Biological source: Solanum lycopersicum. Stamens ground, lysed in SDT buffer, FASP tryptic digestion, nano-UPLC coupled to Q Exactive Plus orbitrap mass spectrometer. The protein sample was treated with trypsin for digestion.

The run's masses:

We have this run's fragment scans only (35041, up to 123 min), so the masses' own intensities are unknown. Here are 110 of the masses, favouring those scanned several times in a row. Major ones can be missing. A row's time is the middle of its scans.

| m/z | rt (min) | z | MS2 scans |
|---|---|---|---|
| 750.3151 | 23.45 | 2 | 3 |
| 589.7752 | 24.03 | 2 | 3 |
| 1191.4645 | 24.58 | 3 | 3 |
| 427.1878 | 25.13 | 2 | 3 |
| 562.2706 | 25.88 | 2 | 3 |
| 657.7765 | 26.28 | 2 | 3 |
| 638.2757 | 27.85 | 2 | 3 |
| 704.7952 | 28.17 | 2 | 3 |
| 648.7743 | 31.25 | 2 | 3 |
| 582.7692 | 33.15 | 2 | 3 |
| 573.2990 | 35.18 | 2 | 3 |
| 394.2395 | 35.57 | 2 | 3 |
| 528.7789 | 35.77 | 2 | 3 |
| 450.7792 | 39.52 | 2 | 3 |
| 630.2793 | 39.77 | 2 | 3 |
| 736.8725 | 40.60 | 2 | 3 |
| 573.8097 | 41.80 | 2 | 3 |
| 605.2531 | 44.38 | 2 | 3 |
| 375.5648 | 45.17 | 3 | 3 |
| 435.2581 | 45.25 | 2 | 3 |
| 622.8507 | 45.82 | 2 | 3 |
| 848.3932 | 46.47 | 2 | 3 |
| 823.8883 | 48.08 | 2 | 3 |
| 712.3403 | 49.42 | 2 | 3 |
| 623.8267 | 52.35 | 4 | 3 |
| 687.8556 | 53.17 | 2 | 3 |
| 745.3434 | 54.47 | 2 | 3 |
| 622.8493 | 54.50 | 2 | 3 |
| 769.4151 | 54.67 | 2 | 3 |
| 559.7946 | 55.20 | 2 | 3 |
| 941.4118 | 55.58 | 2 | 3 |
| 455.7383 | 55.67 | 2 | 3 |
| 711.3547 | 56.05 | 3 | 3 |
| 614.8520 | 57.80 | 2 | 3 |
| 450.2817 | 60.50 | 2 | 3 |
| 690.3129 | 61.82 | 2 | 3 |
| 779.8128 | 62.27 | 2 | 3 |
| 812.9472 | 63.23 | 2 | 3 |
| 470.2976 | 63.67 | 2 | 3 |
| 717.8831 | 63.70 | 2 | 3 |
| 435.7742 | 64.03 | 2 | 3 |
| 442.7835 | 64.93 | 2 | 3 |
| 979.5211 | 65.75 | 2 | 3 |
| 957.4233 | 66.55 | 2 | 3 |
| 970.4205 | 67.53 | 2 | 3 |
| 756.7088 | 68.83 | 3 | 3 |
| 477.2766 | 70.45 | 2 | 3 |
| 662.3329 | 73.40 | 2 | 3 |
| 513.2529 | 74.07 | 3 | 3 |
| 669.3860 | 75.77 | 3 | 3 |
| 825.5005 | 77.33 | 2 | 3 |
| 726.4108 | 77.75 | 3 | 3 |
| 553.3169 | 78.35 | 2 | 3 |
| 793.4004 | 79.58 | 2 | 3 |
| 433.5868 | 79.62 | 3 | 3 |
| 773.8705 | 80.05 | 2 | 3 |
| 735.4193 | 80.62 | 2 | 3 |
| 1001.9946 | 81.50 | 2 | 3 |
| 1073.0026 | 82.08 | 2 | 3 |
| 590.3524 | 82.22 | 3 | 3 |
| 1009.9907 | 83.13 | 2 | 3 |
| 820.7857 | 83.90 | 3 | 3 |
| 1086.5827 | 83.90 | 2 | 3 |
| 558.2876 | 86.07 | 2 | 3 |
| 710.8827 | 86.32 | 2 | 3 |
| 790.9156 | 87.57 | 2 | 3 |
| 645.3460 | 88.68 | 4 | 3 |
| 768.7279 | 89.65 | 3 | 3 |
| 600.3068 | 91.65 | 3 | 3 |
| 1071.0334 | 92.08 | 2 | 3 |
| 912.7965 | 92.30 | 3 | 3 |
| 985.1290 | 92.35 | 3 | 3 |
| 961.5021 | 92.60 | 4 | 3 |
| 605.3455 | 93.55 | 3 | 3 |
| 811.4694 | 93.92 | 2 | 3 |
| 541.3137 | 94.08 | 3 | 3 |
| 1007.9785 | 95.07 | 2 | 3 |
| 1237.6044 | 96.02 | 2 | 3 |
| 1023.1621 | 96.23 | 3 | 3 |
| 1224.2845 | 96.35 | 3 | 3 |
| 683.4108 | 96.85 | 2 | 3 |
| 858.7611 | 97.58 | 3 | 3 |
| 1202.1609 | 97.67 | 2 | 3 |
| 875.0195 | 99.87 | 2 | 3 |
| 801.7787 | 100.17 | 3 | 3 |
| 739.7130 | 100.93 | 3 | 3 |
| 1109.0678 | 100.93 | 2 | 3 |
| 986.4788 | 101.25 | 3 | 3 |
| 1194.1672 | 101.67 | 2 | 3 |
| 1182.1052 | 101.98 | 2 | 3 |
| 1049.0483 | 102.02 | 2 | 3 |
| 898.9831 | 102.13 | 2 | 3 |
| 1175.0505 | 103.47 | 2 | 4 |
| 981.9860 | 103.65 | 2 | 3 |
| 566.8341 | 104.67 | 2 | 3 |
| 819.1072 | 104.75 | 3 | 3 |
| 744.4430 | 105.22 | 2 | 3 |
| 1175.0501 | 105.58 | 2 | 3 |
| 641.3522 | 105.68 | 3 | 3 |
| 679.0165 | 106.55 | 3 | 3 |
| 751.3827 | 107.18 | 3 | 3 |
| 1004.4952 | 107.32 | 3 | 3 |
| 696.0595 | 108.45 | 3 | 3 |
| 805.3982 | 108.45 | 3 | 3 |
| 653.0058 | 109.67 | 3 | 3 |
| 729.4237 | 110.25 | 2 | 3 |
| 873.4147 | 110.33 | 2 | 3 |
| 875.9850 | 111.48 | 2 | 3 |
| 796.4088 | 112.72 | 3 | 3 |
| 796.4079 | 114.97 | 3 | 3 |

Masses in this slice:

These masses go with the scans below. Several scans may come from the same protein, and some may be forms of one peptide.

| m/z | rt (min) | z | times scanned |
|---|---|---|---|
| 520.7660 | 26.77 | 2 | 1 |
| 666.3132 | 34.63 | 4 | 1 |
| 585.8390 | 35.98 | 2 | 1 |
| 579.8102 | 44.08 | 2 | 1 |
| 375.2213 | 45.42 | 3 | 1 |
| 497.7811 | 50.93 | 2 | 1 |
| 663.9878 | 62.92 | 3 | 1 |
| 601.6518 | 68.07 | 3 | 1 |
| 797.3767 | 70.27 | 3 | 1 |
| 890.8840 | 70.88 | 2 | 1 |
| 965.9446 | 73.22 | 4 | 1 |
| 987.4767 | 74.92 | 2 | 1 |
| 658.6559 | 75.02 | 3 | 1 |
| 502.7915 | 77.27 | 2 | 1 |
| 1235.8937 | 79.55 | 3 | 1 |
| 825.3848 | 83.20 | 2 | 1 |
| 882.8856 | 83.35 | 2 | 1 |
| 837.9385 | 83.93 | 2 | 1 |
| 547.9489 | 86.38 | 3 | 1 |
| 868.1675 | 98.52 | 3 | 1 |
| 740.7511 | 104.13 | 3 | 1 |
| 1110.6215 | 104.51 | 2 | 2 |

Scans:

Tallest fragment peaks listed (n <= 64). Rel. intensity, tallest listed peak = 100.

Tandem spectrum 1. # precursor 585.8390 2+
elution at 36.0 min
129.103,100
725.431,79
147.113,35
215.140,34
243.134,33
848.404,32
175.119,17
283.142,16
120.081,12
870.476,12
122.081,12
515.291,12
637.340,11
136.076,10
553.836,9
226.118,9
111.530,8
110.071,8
Assignments: no assignments
Best candidate: unidentified

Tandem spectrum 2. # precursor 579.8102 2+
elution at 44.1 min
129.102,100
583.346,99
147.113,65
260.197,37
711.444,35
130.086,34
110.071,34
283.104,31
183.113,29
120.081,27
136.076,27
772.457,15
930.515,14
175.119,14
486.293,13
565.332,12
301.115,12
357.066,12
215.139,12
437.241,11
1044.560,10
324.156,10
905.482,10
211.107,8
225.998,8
Assignments: {"147.113": "y1 +K", "260.197": "y2 +I", "486.293": "y4 +PE", "583.346": "y5 +P", "711.444": "y6 +K", "301.115": "b3 +EGN", "129.102": "y1-H2O", "130.086": "y1-NH3", "565.332": "y5-H2O", "283.104": "b3-H2O", "324.156": "internal PPE", "437.241": "internal PPEI", "120.081": "F immonium"}
Best candidate: EGNFKPPEIK
How sure: 0.99
Source protein: Plastid lipid-associated protein/fibrillin conserved domain-containing protein (LOC101266439, A0A3Q7HRQ8)

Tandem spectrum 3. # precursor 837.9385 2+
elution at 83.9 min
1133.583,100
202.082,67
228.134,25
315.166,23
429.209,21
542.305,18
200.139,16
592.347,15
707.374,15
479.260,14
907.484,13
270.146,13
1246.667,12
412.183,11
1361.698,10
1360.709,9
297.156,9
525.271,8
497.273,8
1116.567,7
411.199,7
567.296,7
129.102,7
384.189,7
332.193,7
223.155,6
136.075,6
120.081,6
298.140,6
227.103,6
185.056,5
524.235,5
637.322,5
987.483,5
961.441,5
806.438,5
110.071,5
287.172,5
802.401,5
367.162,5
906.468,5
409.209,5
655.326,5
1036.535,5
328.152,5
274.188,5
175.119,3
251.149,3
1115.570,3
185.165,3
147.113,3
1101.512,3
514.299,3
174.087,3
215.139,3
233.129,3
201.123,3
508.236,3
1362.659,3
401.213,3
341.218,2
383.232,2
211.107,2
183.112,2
Assignments: {"147.113": "y1 +K", "332.193": "y3 +GQ", "479.260": "y4 +F", "592.347": "y5 +L", "707.374": "y6 +D", "806.438": "y7 +V", "907.484": "y8 +T", "1036.535": "y9 +E", "1133.583": "y10 +P", "567.296": "y10 2+", "1246.667": "y11 +L", "1360.709": "y12 +N", "202.082": "b2 +SN", "315.166": "b3 +I", "429.209": "b4 +N", "129.102": "y1-H2O", "1115.570": "y10-H2O", "1116.567": "y10-NH3", "185.056": "b2-NH3", "297.156": "b3-H2O", "298.140": "b3-NH3", "411.199": "b4-H2O", "412.183": "b4-NH3", "525.271": "b5-NH3", "174.087": "a2", "287.172": "a3", "401.213": "a4", "183.112": "internal TV-H2O", "200.139": "internal NI-CO", "201.123": "internal TV", "227.103": "internal PE", "228.134": "internal NI", "328.152": "internal PET", "341.218": "internal INL", "655.326": "internal PETVDL", "120.081": "F immonium"}
Best candidate: SNINLPETVDLFGQK
How sure: 0.99
Source protein: Plastid lipid-associated protein/fibrillin conserved domain-containing protein (LOC101266439, A0A3Q7HRQ8)

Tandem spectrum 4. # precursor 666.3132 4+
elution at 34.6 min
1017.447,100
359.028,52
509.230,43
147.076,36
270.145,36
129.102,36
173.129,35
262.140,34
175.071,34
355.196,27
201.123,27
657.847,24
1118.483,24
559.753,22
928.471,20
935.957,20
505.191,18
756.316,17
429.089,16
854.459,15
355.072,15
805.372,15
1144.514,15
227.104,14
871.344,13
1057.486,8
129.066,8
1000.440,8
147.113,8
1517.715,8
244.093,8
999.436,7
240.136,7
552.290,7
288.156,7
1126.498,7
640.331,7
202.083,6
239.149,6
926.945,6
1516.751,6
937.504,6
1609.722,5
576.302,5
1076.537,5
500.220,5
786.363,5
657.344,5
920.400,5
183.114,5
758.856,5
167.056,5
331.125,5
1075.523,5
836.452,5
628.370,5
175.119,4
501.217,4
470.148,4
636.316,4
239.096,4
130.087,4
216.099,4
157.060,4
Assignments: {"147.113": "y1 +K", "262.140": "y2 +D", "576.302": "y5 +KAD", "805.372": "y7 +ND", "920.400": "y8 +D", "1017.447": "y9 +P", "509.230": "y9 2+", "1118.483": "y10 +T", "559.753": "y10 2+", "758.856": "y14 2+", "935.957": "y17 2+ +PEK", "1057.486": "y19 2+ +NE", "1144.514": "y21 2+ +SS", "175.071": "b2 +SS", "288.156": "b3 +I", "129.102": "y1-H2O", "130.087": "y1-NH3", "999.436": "y9-H2O", "500.220": "y9-H2O 2+", "926.945": "y17-H2O 2+", "157.060": "b2-H2O", "270.145": "b3-H2O", "1000.440": "b10-H2O", "147.076": "a2", "173.129": "internal SI-CO", "183.114": "internal SI-H2O", "201.123": "internal SI", "202.083": "internal SN", "216.099": "internal NE-CO", "227.104": "internal EP", "244.093": "internal NE", "331.125": "internal SNE", "355.196": "internal PEK", "640.331": "internal PEKPTS"}
Best candidate: SSISSSNEPEKPTSITPDNDKADDK
How sure: 0.99
Source protein: Plastid lipid-associated protein/fibrillin conserved domain-containing protein (LOC101266439, A0A3Q7HRQ8)

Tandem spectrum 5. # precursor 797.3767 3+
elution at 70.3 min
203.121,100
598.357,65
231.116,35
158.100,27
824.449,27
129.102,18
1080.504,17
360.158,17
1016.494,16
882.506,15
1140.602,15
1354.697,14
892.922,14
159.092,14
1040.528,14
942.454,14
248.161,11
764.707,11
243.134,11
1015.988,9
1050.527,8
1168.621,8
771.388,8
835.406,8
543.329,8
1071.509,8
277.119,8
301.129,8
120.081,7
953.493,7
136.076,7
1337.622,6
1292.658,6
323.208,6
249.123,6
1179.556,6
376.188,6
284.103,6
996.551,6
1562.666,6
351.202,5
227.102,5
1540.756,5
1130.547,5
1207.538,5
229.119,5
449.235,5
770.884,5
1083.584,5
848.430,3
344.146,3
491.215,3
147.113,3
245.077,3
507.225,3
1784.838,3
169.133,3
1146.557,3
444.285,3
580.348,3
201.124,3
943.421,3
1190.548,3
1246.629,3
Assignments: {"147.113": "y1 +K", "248.161": "y2 +T", "444.285": "y4 +PV", "598.357": "y6 +PG", "824.449": "y8 +PE", "953.493": "y9 +E", "1040.528": "y10 +S", "1168.621": "y11 +K", "1354.697": "y13 +GE", "1540.756": "y14 +W", "770.884": "y14 2+", "835.406": "y15 2+ +E", "1784.838": "y16 +D", "892.922": "y16 2+", "942.454": "y17 2+ +V", "1015.988": "y18 2+ +F", "1080.504": "y19 2+ +E", "231.116": "b2 +MV", "360.158": "b3 +E", "507.225": "b4 +F", "129.102": "y1-H2O", "580.348": "y6-H2O", "1071.509": "y19-H2O 2+", "203.121": "a2", "201.124": "internal VT", "227.102": "internal EP", "229.119": "internal VE", "245.077": "internal DE", "249.123": "internal EF-CO", "277.119": "internal EF", "344.146": "internal VDE", "351.202": "internal PGPV", "376.188": "internal VEF", "491.215": "internal EFVD", "120.081": "F immonium", "159.092": "W immonium", "771.388": "y14 2+ iso1", "1016.494": "y18 2+ iso1"}
Best candidate: MVEFVDEWGEKSEPEPGPVTK
How sure: 0.99
Source protein: Plastid lipid-associated protein/fibrillin conserved domain-containing protein (LOC101266439, A0A3Q7HRQ8)

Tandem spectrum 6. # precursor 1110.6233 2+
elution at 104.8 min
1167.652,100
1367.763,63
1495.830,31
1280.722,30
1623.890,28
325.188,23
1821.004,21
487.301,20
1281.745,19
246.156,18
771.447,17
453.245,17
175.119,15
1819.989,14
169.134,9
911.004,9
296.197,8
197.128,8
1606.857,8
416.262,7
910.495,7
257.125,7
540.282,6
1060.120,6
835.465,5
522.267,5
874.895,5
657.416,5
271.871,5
Assignments: {"175.119": "y1 +R", "246.156": "y2 +A", "416.262": "y4 +GI", "487.301": "y5 +A", "657.416": "y7 +AV", "771.447": "y8 +N", "1167.652": "y12", "1280.722": "y13 +L", "1367.763": "y14 +S", "1495.830": "y15 +Q", "1623.890": "y16 +Q", "1819.989": "y18 +PV", "910.495": "y18 2+", "1606.857": "y16-NH3", "296.197": "b3-H2O", "835.465": "b8-H2O", "169.134": "internal PV-CO", "197.128": "internal PV", "257.125": "internal QQ", "325.188": "internal PVQ", "453.245": "internal PVQQ", "540.282": "internal PVQQS", "911.004": "y18 2+ iso1", "1821.004": "y18 iso1"}
Best candidate: ISLSPVQQSLGPLENAVAGIAR
How sure: 0.99
Source protein: Plastid lipid-associated protein/fibrillin conserved domain-containing protein (LOC101266439, A0A3Q7HRQ8)

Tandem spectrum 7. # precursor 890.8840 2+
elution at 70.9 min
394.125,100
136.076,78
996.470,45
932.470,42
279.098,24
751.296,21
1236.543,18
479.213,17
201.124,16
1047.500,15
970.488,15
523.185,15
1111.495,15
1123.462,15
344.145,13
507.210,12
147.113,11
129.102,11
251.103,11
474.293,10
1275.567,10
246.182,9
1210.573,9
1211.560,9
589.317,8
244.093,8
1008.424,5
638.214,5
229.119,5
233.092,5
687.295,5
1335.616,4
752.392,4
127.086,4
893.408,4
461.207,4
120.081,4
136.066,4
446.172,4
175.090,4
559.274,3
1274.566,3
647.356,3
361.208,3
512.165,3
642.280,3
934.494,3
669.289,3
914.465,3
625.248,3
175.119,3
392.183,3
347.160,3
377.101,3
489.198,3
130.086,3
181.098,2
Assignments: {"147.113": "y1 +K", "246.182": "y2 +V", "361.208": "y3 +D", "474.293": "y4 +L", "589.317": "y5 +D", "996.470": "y8 +PM[+15.9949]Y", "1111.495": "y9 +D", "1274.566": "y10 +Y", "279.098": "b2 +YD", "394.125": "b3 +D", "507.210": "b4 +L", "129.102": "y1-H2O", "130.086": "y1-NH3", "932.470": "y8-CH4SO", "1047.500": "y9-CH4SO", "489.198": "b4-H2O", "251.103": "a2", "479.213": "a4", "201.124": "internal DL-CO", "229.119": "internal DL", "344.145": "internal DDL", "392.183": "internal DLY", "523.185": "internal YDPM[+15.9949]", "751.296": "internal PM[+15.9949]YDLD", "136.076": "Y immonium"}
Best candidate: YDDLYDPM[+15.9949]YDLDVK
How sure: 0.99
Source protein: Cytochrome b-c1 complex subunit 7 (LOC101262441, A0A3Q7IKC4)

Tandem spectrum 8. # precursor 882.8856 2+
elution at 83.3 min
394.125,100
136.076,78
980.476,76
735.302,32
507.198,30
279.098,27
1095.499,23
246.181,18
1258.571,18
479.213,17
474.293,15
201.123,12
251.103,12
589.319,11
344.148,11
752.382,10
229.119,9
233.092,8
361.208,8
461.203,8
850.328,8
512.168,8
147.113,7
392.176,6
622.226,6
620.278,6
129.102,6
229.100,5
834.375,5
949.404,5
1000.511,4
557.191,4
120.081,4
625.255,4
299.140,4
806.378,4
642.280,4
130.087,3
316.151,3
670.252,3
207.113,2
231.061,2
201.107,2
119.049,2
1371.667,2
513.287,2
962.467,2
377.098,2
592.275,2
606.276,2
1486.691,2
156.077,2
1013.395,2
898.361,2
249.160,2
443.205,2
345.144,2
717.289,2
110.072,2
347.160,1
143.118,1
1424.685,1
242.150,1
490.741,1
Against scan 7, the neutral mass is about 16.00 Da lighter. The peaks in common include that scan's b2, b3, y1, y2, y3, y4 and y5. Moved by the same mass: that scan's y8 to 980.476, y9 to 1095.499, y10 to 1258.571.
Assignments: {"147.113": "y1 +K", "246.181": "y2 +V", "361.208": "y3 +D", "474.293": "y4 +L", "589.319": "y5 +D", "752.382": "y6 +Y", "980.476": "y8 +PM", "490.741": "y8 2+", "1095.499": "y9 +D", "1258.571": "y10 +Y", "1486.691": "y12 +DL", "279.098": "b2 +YD", "394.125": "b3 +D", "1013.395": "b8", "129.102": "y1-H2O", "130.087": "y1-NH3", "962.467": "y8-H2O", "251.103": "a2", "201.107": "internal PM-CO", "201.123": "internal DL-CO", "229.100": "internal PM", "229.119": "internal DL", "231.061": "internal DD", "344.148": "internal DDL", "620.278": "internal PMYDL", "735.302": "internal PMYDLD", "136.076": "Y immonium"}
Best candidate: YDDLYDPMYDLDVK
How sure: 0.99
Source protein: Cytochrome b-c1 complex subunit 7 (LOC101262441, A0A3Q7IKC4)

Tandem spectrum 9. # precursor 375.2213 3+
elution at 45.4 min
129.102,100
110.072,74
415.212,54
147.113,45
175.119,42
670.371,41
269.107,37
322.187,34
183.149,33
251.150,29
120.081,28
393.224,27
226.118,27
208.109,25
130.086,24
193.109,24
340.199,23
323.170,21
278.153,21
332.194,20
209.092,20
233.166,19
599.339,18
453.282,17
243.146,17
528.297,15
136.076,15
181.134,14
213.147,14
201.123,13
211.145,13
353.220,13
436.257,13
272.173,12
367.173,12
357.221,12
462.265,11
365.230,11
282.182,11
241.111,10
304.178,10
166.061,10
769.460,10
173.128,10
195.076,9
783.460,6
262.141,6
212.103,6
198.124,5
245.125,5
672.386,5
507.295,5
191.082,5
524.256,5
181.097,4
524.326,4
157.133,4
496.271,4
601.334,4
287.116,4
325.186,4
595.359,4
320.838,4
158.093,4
Assignments: {"147.113": "y1 +K", "278.153": "y2 +M", "415.212": "y3 +H", "208.109": "y3 2+", "528.297": "y4 +I", "599.339": "y5 +A", "670.371": "y6 +A", "783.460": "y7 +L", "243.146": "b2 +KN", "340.199": "b3 +P", "453.282": "b4 +L", "524.326": "b5 +A", "595.359": "b6 +A", "129.102": "y1-H2O", "130.086": "y1-NH3", "226.118": "b2-NH3", "322.187": "b3-H2O", "323.170": "b3-NH3", "436.257": "b4-NH3", "507.295": "b5-NH3", "183.149": "internal PL-CO", "211.145": "internal PL", "212.103": "internal NP", "241.111": "internal HM-CO", "251.150": "internal IH", "269.107": "internal HM", "282.182": "internal PLA", "325.186": "internal NPL", "353.220": "internal PLAA", "393.224": "internal AAIH", "110.072": "H immonium"}
Best candidate: KNPLAAIHMK via the M+1 peak
How sure: 0.99
Source protein: Cytochrome b-c1 complex subunit 7 (LOC101262441, A0A3Q7IKC4)

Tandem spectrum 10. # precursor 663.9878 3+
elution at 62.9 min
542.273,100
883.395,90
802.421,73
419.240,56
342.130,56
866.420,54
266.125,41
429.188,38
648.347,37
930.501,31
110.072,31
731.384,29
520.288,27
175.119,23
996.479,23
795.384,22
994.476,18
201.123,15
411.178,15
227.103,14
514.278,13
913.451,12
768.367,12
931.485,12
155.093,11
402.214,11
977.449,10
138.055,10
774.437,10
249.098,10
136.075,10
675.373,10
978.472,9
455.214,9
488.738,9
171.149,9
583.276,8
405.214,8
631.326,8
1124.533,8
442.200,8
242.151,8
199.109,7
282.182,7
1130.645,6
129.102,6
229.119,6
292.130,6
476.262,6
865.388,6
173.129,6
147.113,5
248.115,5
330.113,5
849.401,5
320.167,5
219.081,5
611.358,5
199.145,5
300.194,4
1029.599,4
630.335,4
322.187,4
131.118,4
Assignments: {"175.119": "y1 +R", "322.187": "y2 +F", "419.240": "y3 +P", "520.288": "y4 +T", "648.347": "y5 +Q", "795.384": "y6 +M[+15.9949]", "866.420": "y7 +A", "994.476": "y8 +Q", "266.125": "b2 +HQ", "429.188": "b3 +Y", "542.273": "b4 +L", "320.167": "b5 2+ +P", "768.367": "b6 +E", "883.395": "b7 +D", "442.200": "b7 2+", "996.479": "b8 +L", "1124.533": "b9 +Q", "402.214": "y3-NH3", "630.335": "y5-H2O", "631.326": "y5-NH3", "731.384": "y6-CH4SO", "802.421": "y7-CH4SO", "977.449": "y8-NH3", "488.738": "y8-H2O 2+", "248.115": "b2-H2O", "249.098": "b2-NH3", "411.178": "b3-H2O", "865.388": "b7-H2O", "978.472": "b8-H2O", "514.278": "a4", "199.109": "internal TP", "201.123": "internal DL-CO", "219.081": "internal AM[+15.9949]", "227.103": "internal PE", "229.119": "internal DL", "242.151": "internal LQ", "292.130": "internal QY", "342.130": "internal PED", "405.214": "internal QYL", "455.214": "internal LPED", "583.276": "internal PEDLQ", "110.072": "H immonium", "136.075": "Y immonium"}
Best candidate: HQYLPEDLQAM[+15.9949]QTPFR
How sure: 0.99
Source protein: Cytochrome b-c1 complex subunit 7 (LOC101262441, A0A3Q7IKC4)
Probably mixed in: VVTVGVVGGSDLVK [z=2] - y1 147.113, b2 199.145, b3 300.194, y8 774.437, y11 1029.599, y12 1130.645

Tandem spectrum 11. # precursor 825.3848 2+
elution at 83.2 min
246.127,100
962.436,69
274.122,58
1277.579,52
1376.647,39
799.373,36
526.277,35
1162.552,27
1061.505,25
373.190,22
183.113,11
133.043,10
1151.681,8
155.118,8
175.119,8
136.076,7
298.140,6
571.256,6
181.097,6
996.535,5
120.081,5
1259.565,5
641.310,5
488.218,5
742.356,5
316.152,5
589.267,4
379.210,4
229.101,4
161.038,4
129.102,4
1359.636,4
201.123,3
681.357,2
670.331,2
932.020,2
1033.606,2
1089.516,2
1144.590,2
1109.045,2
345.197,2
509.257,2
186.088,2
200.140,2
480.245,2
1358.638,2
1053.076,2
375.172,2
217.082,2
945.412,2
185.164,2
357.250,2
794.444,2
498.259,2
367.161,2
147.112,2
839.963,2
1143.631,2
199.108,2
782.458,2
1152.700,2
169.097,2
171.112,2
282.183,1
Assignments: {"175.119": "y1 +R", "379.210": "y3 +GF", "526.277": "y4 +F", "641.310": "y5 +D", "742.356": "y6 +T", "799.373": "y7 +G", "962.436": "y8 +Y", "1061.505": "y9 +V", "1162.552": "y10 +T", "1277.579": "y11 +D", "1376.647": "y12 +V", "274.122": "b2 +C[+57.0215]L", "373.190": "b3 +V", "488.218": "b4 +D", "589.267": "b5 +T", "945.412": "y8-NH3", "1259.565": "y11-H2O", "1358.638": "y12-H2O", "571.256": "b5-H2O", "133.043": "a1", "246.127": "a2", "345.197": "a3", "183.113": "internal TV-H2O", "201.123": "internal TV", "217.082": "internal DT", "298.140": "internal VDT-H2O", "316.152": "internal VDT", "120.081": "F immonium", "136.076": "Y immonium"}
Best candidate: C[+57.0215]LVDTVYGTDFGFR
How sure: 0.99
Source protein: Plastid lipid-associated protein/fibrillin conserved domain-containing protein (LOC101266439, A0A3Q7HRQ8)

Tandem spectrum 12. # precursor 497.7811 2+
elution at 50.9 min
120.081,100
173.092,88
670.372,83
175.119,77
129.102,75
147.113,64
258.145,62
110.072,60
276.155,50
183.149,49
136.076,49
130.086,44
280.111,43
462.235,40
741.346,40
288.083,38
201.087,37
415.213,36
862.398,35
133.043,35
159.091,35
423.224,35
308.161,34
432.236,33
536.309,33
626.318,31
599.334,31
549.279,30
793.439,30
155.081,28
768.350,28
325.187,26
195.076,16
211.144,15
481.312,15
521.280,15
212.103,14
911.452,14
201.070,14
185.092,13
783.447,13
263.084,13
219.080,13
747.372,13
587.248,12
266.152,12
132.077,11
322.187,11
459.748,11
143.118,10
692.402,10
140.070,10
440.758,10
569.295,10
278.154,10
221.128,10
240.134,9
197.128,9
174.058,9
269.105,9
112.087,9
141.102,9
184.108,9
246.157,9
Assignments: {"147.113": "y1 +K", "278.154": "y2 +M", "415.213": "y3 +H", "599.334": "y5 +AI", "670.372": "y6 +A", "440.758": "y8 2+ +PL", "212.103": "b2 +NP", "325.187": "b3 +L", "129.102": "y1-H2O", "130.086": "y1-NH3", "195.076": "b2-NH3", "308.161": "b3-NH3", "184.108": "a2", "322.187": "internal AIH", "110.072": "H immonium"}
Best candidate: NPLAAIHMK
How sure: 0.99
Source protein: Cytochrome b-c1 complex subunit 7 (LOC101262441, A0A3Q7IKC4)

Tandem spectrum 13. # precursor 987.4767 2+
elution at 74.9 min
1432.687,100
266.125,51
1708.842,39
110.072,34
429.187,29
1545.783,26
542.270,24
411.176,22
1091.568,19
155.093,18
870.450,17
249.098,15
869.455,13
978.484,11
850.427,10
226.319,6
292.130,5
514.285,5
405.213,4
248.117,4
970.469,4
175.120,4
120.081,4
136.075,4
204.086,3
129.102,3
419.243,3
Compared with scan 10, this peptide measures about 16.00 Da lighter. Recurring here: scan 10's b2, b3, b4, y1 and y3. Shifted by that mass: that scan's y7 to 850.427, y8 to 978.484.
Assignments: {"175.120": "y1 +R", "419.243": "y3 +PF", "850.427": "y7", "978.484": "y8 +Q", "1091.568": "y9 +L", "1432.687": "y12 +PED", "1545.783": "y13 +L", "1708.842": "y14 +Y", "266.125": "b2 +HQ", "429.187": "b3 +Y", "542.270": "b4 +L", "248.117": "b2-H2O", "249.098": "b2-NH3", "411.176": "b3-H2O", "292.130": "internal QY", "405.213": "internal QYL", "110.072": "H immonium", "120.081": "F immonium", "136.075": "Y immonium"}
Best candidate: HQYLPEDLQAMQTPFR
How sure: 0.99
Source protein: Cytochrome b-c1 complex subunit 7 (LOC101262441, A0A3Q7IKC4)

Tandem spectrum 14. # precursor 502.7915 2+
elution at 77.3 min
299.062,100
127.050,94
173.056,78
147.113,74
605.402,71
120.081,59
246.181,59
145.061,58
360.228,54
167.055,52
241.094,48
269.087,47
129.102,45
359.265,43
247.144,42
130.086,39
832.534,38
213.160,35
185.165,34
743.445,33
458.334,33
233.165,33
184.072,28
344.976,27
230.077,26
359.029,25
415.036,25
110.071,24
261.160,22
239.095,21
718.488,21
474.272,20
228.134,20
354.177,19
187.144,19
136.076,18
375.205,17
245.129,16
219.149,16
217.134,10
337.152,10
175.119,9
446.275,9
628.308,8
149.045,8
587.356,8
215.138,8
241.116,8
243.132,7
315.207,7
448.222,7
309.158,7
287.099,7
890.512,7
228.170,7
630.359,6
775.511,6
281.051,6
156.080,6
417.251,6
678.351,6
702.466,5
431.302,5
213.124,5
Assignments: {"147.113": "y1 +K", "246.181": "y2 +V", "359.265": "y3 +L", "458.334": "y4 +V", "605.402": "y5 +F", "718.488": "y6 +L", "775.511": "y7 +G", "832.534": "y8 +G", "173.056": "b2 +GD", "230.077": "b3 +G", "287.099": "b4 +G", "129.102": "y1-H2O", "130.086": "y1-NH3", "228.170": "y2-H2O", "269.087": "b4-H2O", "628.308": "b7-H2O", "145.061": "a2", "185.165": "internal VL-CO", "213.160": "internal VL", "219.149": "internal FV-CO", "228.134": "internal GGL", "233.165": "internal LF-CO", "247.144": "internal FV", "261.160": "internal LF", "360.228": "internal LFV", "375.205": "internal GGLF", "417.251": "internal GLFV", "120.081": "F immonium"}
Best candidate: GDGGLFVLVK
How sure: 0.99
Source protein: Plastid lipid-associated protein/fibrillin conserved domain-containing protein (LOC101266439, A0A3Q7HRQ8)

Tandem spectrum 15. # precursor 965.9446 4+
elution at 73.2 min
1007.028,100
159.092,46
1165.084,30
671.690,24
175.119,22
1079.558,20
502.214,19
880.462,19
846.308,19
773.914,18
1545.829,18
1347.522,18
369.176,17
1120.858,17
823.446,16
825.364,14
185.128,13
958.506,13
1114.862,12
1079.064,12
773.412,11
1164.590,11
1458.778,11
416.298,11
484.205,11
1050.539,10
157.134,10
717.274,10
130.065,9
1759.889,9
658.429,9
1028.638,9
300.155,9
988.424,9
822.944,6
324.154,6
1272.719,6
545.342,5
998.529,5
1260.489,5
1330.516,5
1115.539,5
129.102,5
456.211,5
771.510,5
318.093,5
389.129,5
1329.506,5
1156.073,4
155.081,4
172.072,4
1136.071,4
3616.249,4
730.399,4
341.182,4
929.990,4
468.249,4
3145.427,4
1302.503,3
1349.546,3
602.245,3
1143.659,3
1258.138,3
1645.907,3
Assignments: {"175.119": "y1 +R", "416.298": "y3 +LK", "545.342": "y4 +E", "658.429": "y5 +L", "771.510": "y6 +L", "1028.638": "y8 +EK", "1143.659": "y9 +D", "1272.719": "y10 +E", "1458.778": "y12 +GE", "1545.829": "y13 +S", "773.412": "y13 2+", "822.944": "y14 2+ +V", "1759.889": "y15 +D", "880.462": "y15 2+", "929.990": "y16 2+ +V", "958.506": "y17 2+ +G", "1007.028": "y18 2+ +P", "671.690": "y18 3+", "1050.539": "y19 2+ +S", "1079.064": "y20 2+ +G", "1136.071": "y21 2+ +N", "1164.590": "y22 2+ +G", "185.128": "b2 +LA", "300.155": "b3 +D", "502.214": "b5 +SD", "825.364": "b8 +PPE", "988.424": "b9 +Y", "1347.522": "b12 +DDE", "998.529": "y18-NH3 2+", "1156.073": "y22-NH3 2+", "369.176": "b4-H2O", "484.205": "b5-H2O", "1329.506": "b12-H2O", "157.134": "a2", "155.081": "internal PG", "172.072": "internal GN", "318.093": "internal DSD", "324.154": "internal PPE", "341.182": "internal SPGV", "389.129": "internal ADSD", "468.249": "internal PGVDV", "602.245": "internal PPEYD", "717.274": "internal PPEYDD", "159.092": "W immonium", "773.914": "y13 2+ iso1", "1079.558": "y20 2+ iso1", "1165.084": "y22 2+ iso1", "1330.516": "b12-H2O iso1"}
Best candidate: LADSDPPEYDDEWGNGSPGVDVSGEEDEKLLELKR
How sure: 0.99
Source protein: Plastid lipid-associated protein/fibrillin conserved domain-containing protein (LOC101266439, A0A3Q7HRQ8)

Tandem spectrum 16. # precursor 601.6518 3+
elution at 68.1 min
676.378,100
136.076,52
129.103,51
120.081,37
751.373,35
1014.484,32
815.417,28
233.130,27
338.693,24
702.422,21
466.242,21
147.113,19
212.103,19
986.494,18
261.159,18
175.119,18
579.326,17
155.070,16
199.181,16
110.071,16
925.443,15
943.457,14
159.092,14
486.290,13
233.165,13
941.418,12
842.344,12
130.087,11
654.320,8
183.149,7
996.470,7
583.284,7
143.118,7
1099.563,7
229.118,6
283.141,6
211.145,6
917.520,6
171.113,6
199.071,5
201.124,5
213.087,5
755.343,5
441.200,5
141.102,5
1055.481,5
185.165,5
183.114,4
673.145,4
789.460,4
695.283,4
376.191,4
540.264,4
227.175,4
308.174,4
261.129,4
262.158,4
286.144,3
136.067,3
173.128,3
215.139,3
Assignments: {"175.119": "y1 +R", "466.242": "y3 +YQ", "579.326": "y4 +L", "676.378": "y5 +P", "338.693": "y5 2+", "789.460": "y6 +L", "917.520": "y8 +GA", "943.457": "b9", "1014.484": "b10 +A", "199.071": "b2-H2O", "925.443": "b9-H2O", "996.470": "b10-H2O", "986.494": "a10", "136.076": "Y immonium"}
Best candidate: ESAEREALGALPLYQR
How sure: 0.90
Source protein: Cytochrome b-c1 complex subunit 7 (LOC101262441, A0A3Q7IKC4)
Probably mixed in: KYDLEGWYPASSAYR [z=3] - y5 583.284, y6 654.320, y7 751.373, b8 1055.481

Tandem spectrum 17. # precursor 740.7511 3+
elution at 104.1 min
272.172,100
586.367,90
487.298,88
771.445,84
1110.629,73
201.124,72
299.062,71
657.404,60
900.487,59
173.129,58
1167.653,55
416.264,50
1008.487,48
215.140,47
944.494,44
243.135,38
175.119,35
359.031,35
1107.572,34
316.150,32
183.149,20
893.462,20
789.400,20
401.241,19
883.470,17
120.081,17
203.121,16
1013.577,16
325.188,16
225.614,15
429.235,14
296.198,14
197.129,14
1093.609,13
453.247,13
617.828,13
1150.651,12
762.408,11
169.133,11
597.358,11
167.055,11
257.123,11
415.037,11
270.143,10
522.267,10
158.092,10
Same neutral mass as scan 6, at another charge. Recurring here: scan 6's y1, y4, y5, y7, y8 and y12.
Assignments: {"175.119": "y1 +R", "416.264": "y4 +GIA", "487.298": "y5 +A", "586.367": "y6 +V", "657.404": "y7 +A", "771.445": "y8 +N", "900.487": "y9 +E", "1013.577": "y10 +L", "1167.653": "y12 +GP", "201.124": "b2 +IS", "401.241": "b4 +LS", "597.358": "b6 +PV", "1110.629": "b11", "158.092": "y1-NH3", "883.470": "y9-NH3", "296.198": "b3-H2O", "1093.609": "b11-NH3", "173.129": "a2", "169.133": "internal PV-CO", "197.129": "internal PV", "215.140": "internal LE-CO", "243.135": "internal LE", "257.123": "internal QQ", "325.188": "internal PVQ", "453.247": "internal PVQQ"}
Best candidate: ISLSPVQQSLGPLENAVAGIAR
How sure: 0.99
Source protein: Plastid lipid-associated protein/fibrillin conserved domain-containing protein (LOC101266439, A0A3Q7HRQ8)

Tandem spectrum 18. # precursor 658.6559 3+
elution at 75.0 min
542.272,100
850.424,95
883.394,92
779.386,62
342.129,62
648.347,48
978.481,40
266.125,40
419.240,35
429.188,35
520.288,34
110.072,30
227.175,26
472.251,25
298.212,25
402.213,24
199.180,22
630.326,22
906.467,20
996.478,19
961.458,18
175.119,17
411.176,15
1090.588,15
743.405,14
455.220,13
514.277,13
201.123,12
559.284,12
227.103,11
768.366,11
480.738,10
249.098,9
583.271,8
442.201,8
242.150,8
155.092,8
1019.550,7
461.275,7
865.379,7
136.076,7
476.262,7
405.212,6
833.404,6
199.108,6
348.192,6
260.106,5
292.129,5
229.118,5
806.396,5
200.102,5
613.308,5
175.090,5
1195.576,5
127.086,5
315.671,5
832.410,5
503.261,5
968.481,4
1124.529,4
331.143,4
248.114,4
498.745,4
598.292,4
The same neutral mass as scan 13, at another charge and at about the same time. Shared peaks include that scan's b2, b3, b4, y1, y3, y7 and y8.
Assignments: {"175.119": "y1 +R", "419.240": "y3 +PF", "520.288": "y4 +T", "648.347": "y5 +Q", "779.386": "y6 +M", "850.424": "y7 +A", "978.481": "y8 +Q", "266.125": "b2 +HQ", "429.188": "b3 +Y", "542.272": "b4 +L", "768.366": "b6 +PE", "883.394": "b7 +D", "442.201": "b7 2+", "996.478": "b8 +L", "498.745": "b8 2+", "1124.529": "b9 +Q", "1195.576": "b10 +A", "598.292": "b10 2+", "402.213": "y3-NH3", "503.261": "y4-NH3", "315.671": "y5-H2O 2+", "832.410": "y7-H2O", "833.404": "y7-NH3", "961.458": "y8-NH3", "480.738": "y8-H2O 2+", "248.114": "b2-H2O", "249.098": "b2-NH3", "411.176": "b3-H2O", "865.379": "b7-H2O", "514.277": "a4", "968.481": "a8", "199.108": "internal TP", "200.102": "internal QA", "201.123": "internal DL-CO", "227.103": "internal PE", "229.118": "internal DL", "242.150": "internal LQ", "260.106": "internal MQ", "292.129": "internal QY", "331.143": "internal QAM", "342.129": "internal PED", "405.212": "internal QYL", "583.271": "internal PEDLQ", "110.072": "H immonium", "136.076": "Y immonium"}
Best candidate: HQYLPEDLQAMQTPFR
How sure: 0.99
Source protein: Cytochrome b-c1 complex subunit 7 (LOC101262441, A0A3Q7IKC4)
Probably mixed in: LLALYLASPNNK [z=2] - b2 227.175, b3 298.212, y4 472.251, y5 559.284, y7 743.405, y8 906.467, y9 1019.550, y10 1090.588

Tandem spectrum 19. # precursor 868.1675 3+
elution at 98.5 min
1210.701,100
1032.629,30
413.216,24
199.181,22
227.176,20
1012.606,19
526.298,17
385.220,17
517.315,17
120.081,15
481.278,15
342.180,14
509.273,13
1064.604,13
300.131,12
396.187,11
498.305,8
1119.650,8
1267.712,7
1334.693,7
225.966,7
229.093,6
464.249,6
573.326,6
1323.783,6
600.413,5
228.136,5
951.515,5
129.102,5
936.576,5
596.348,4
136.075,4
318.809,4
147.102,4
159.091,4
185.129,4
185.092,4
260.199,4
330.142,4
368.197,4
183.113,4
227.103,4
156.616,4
Assignments: no assignments
Best candidate: unidentified

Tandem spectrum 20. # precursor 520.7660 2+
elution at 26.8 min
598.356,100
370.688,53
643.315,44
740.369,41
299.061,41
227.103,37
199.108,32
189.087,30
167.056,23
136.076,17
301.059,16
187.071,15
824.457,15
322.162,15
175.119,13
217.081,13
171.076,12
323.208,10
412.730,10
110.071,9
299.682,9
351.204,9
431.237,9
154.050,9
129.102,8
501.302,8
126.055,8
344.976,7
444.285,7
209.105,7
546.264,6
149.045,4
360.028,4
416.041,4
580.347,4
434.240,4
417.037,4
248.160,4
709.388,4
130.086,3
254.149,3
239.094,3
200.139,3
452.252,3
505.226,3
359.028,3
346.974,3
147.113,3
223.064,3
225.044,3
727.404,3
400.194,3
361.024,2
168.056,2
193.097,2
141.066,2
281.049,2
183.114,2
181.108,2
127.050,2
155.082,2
Compared with scan 5, this peptide measures about 1349.59 Da lighter. Shared peaks include that scan's y1, y2, y4, y6 and y8.
Assignments: {"147.113": "y1 +K", "248.160": "y2 +T", "444.285": "y4 +PV", "501.302": "y5 +G", "598.356": "y6 +P", "299.682": "y6 2+", "727.404": "y7 +E", "824.457": "y8 +P", "412.730": "y8 2+", "217.081": "b2 +SE", "129.102": "y1-H2O", "130.086": "y1-NH3", "580.347": "y6-H2O", "709.388": "y7-H2O", "189.087": "a2", "254.149": "internal GPV", "351.204": "internal PGPV", "452.252": "internal PGPVT"}
Best candidate: SEPEPGPVTK
How sure: 0.99
Source protein: Plastid lipid-associated protein/fibrillin conserved domain-containing protein (LOC101266439, A0A3Q7HRQ8)

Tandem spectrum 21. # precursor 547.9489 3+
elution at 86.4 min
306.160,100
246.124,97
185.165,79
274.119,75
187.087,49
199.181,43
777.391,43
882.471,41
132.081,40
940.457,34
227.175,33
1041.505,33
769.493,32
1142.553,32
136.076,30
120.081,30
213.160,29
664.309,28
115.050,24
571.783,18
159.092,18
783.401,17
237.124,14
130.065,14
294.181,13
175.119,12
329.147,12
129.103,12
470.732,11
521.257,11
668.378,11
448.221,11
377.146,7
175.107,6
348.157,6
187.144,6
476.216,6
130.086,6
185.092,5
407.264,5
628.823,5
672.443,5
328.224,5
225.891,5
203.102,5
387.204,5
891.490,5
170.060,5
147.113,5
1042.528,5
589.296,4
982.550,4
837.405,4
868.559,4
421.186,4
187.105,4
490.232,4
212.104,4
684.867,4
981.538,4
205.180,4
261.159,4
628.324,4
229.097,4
Assignments: {"175.119": "y1 +R", "306.160": "y2 +M", "421.186": "y3 +D", "664.309": "y5 +DK", "777.391": "y6 +L", "940.457": "y7 +Y", "470.732": "y7 2+", "1041.505": "y8 +T", "521.257": "y8 2+", "1142.553": "y9 +T", "571.783": "y9 2+", "628.324": "y10 2+ +L", "684.867": "y11 2+ +L", "274.119": "b2 +SW", "387.204": "b3 +L", "246.124": "a2", "175.107": "internal TT-CO", "185.092": "internal TT-H2O", "199.181": "internal LL-CO", "203.102": "internal TT", "227.175": "internal LL", "328.224": "internal LLT", "136.076": "Y immonium", "159.092": "W immonium", "628.823": "y10 2+ iso1"}
Best candidate: SWLLTTYLDKDMR
How sure: 0.99
Source protein: Plastid lipid-associated protein/fibrillin conserved domain-containing protein (LOC101266439, A0A3Q7HRQ8)
Probably mixed in: LVVDNFLFK [z=2] - y1 147.113, b2 213.160, y2 294.181, y3 407.264, y5 668.378, y6 783.401, y7 882.471, y8 981.538

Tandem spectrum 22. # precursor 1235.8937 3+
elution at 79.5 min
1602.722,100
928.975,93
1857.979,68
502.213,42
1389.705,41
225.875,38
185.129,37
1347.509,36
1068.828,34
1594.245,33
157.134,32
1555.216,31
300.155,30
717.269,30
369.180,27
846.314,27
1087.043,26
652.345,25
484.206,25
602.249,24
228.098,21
Assignments: {"1389.705": "y12", "928.975": "y17 2+", "1602.722": "y29 2+", "185.129": "b2 +LA", "300.155": "b3 +D", "502.213": "b5 +SD", "1347.509": "b12", "369.180": "b4-H2O", "484.206": "b5-H2O", "157.134": "a2", "717.269": "internal PPEYDD"}
Best candidate: LADSDPPEYDDEWGN[+0.9840]GSPGVDVSGEEDEKLLELK
How sure: 0.45
Also possible: LADSDPPEYDDEWGNGSPGVDVSGEEDEKLLELK via the M+1 peak - 0.15; anything else - 0.40
The extra dalton could be deamidation or an isotope peak.
Source protein: Plastid lipid-associated protein/fibrillin conserved domain-containing protein (LOC101266439, A0A3Q7HRQ8), if the peptide is right

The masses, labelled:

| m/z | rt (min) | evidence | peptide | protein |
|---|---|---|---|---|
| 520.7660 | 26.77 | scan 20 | SEPEPGPVTK | Plastid lipid-associated protein/fibrillin conserved domain-containing protein (A0A3Q7HRQ8) |
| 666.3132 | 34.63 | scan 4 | SSISSSNEPEKPTSITPDNDKADDK | Plastid lipid-associated protein/fibrillin conserved domain-containing protein (A0A3Q7HRQ8) |
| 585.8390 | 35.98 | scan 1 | unknown | - |
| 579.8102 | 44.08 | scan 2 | EGNFKPPEIK | Plastid lipid-associated protein/fibrillin conserved domain-containing protein (A0A3Q7HRQ8) |
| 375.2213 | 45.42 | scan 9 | KNPLAAIHMK via the M+1 peak | Cytochrome b-c1 complex subunit 7 (A0A3Q7IKC4) |
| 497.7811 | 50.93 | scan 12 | NPLAAIHMK | Cytochrome b-c1 complex subunit 7 (A0A3Q7IKC4) |
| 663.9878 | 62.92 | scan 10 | HQYLPEDLQAM[+15.9949]QTPFR | Cytochrome b-c1 complex subunit 7 (A0A3Q7IKC4) |
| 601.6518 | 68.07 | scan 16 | ESAEREALGALPLYQR | Cytochrome b-c1 complex subunit 7 (A0A3Q7IKC4) |
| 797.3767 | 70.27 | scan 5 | MVEFVDEWGEKSEPEPGPVTK | Plastid lipid-associated protein/fibrillin conserved domain-containing protein (A0A3Q7HRQ8) |
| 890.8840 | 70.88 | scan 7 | YDDLYDPM[+15.9949]YDLDVK | Cytochrome b-c1 complex subunit 7 (A0A3Q7IKC4) |
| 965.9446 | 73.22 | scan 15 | LADSDPPEYDDEWGNGSPGVDVSGEEDEKLLELKR | Plastid lipid-associated protein/fibrillin conserved domain-containing protein (A0A3Q7HRQ8) |
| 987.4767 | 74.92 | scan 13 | HQYLPEDLQAMQTPFR | Cytochrome b-c1 complex subunit 7 (A0A3Q7IKC4) |
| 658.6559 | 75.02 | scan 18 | HQYLPEDLQAMQTPFR | Cytochrome b-c1 complex subunit 7 (A0A3Q7IKC4) |
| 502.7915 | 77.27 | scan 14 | GDGGLFVLVK | Plastid lipid-associated protein/fibrillin conserved domain-containing protein (A0A3Q7HRQ8) |
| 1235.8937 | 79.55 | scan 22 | LADSDPPEYDDEWGN[+0.9840]GSPGVDVSGEEDEKLLELK (only a guess) | Plastid lipid-associated protein/fibrillin conserved domain-containing protein (A0A3Q7HRQ8), if the peptide is right |
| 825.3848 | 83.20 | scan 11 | C[+57.0215]LVDTVYGTDFGFR | Plastid lipid-associated protein/fibrillin conserved domain-containing protein (A0A3Q7HRQ8) |
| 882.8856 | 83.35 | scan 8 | YDDLYDPMYDLDVK | Cytochrome b-c1 complex subunit 7 (A0A3Q7IKC4) |
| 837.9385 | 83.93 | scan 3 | SNINLPETVDLFGQK | Plastid lipid-associated protein/fibrillin conserved domain-containing protein (A0A3Q7HRQ8) |
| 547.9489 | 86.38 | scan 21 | SWLLTTYLDKDMR | Plastid lipid-associated protein/fibrillin conserved domain-containing protein (A0A3Q7HRQ8) |
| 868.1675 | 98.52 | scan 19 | unknown | - |
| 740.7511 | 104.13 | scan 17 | ISLSPVQQSLGPLENAVAGIAR | Plastid lipid-associated protein/fibrillin conserved domain-containing protein (A0A3Q7HRQ8) |
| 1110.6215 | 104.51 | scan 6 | ISLSPVQQSLGPLENAVAGIAR | Plastid lipid-associated protein/fibrillin conserved domain-containing protein (A0A3Q7HRQ8) |

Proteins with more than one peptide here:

- Scans 2, 3, 4, 5, 6, 11, 14, 15, 17, 20 and 21: 10 peptides of Plastid lipid-associated protein/fibrillin conserved domain-containing protein (LOC101266439, A0A3Q7HRQ8). These scans cover residues 44-138, 247-293, 312-324 and 328-337 of its 344 residues. Scan 22 may belong here too.
- Scans 7, 8, 9, 10, 12, 13, 16 and 18: 5 peptides of Cytochrome b-c1 complex subunit 7 (LOC101262441, A0A3Q7IKC4). These scans cover residues 14-23, 36-49, 77-92 and 105-120 of its 123 residues.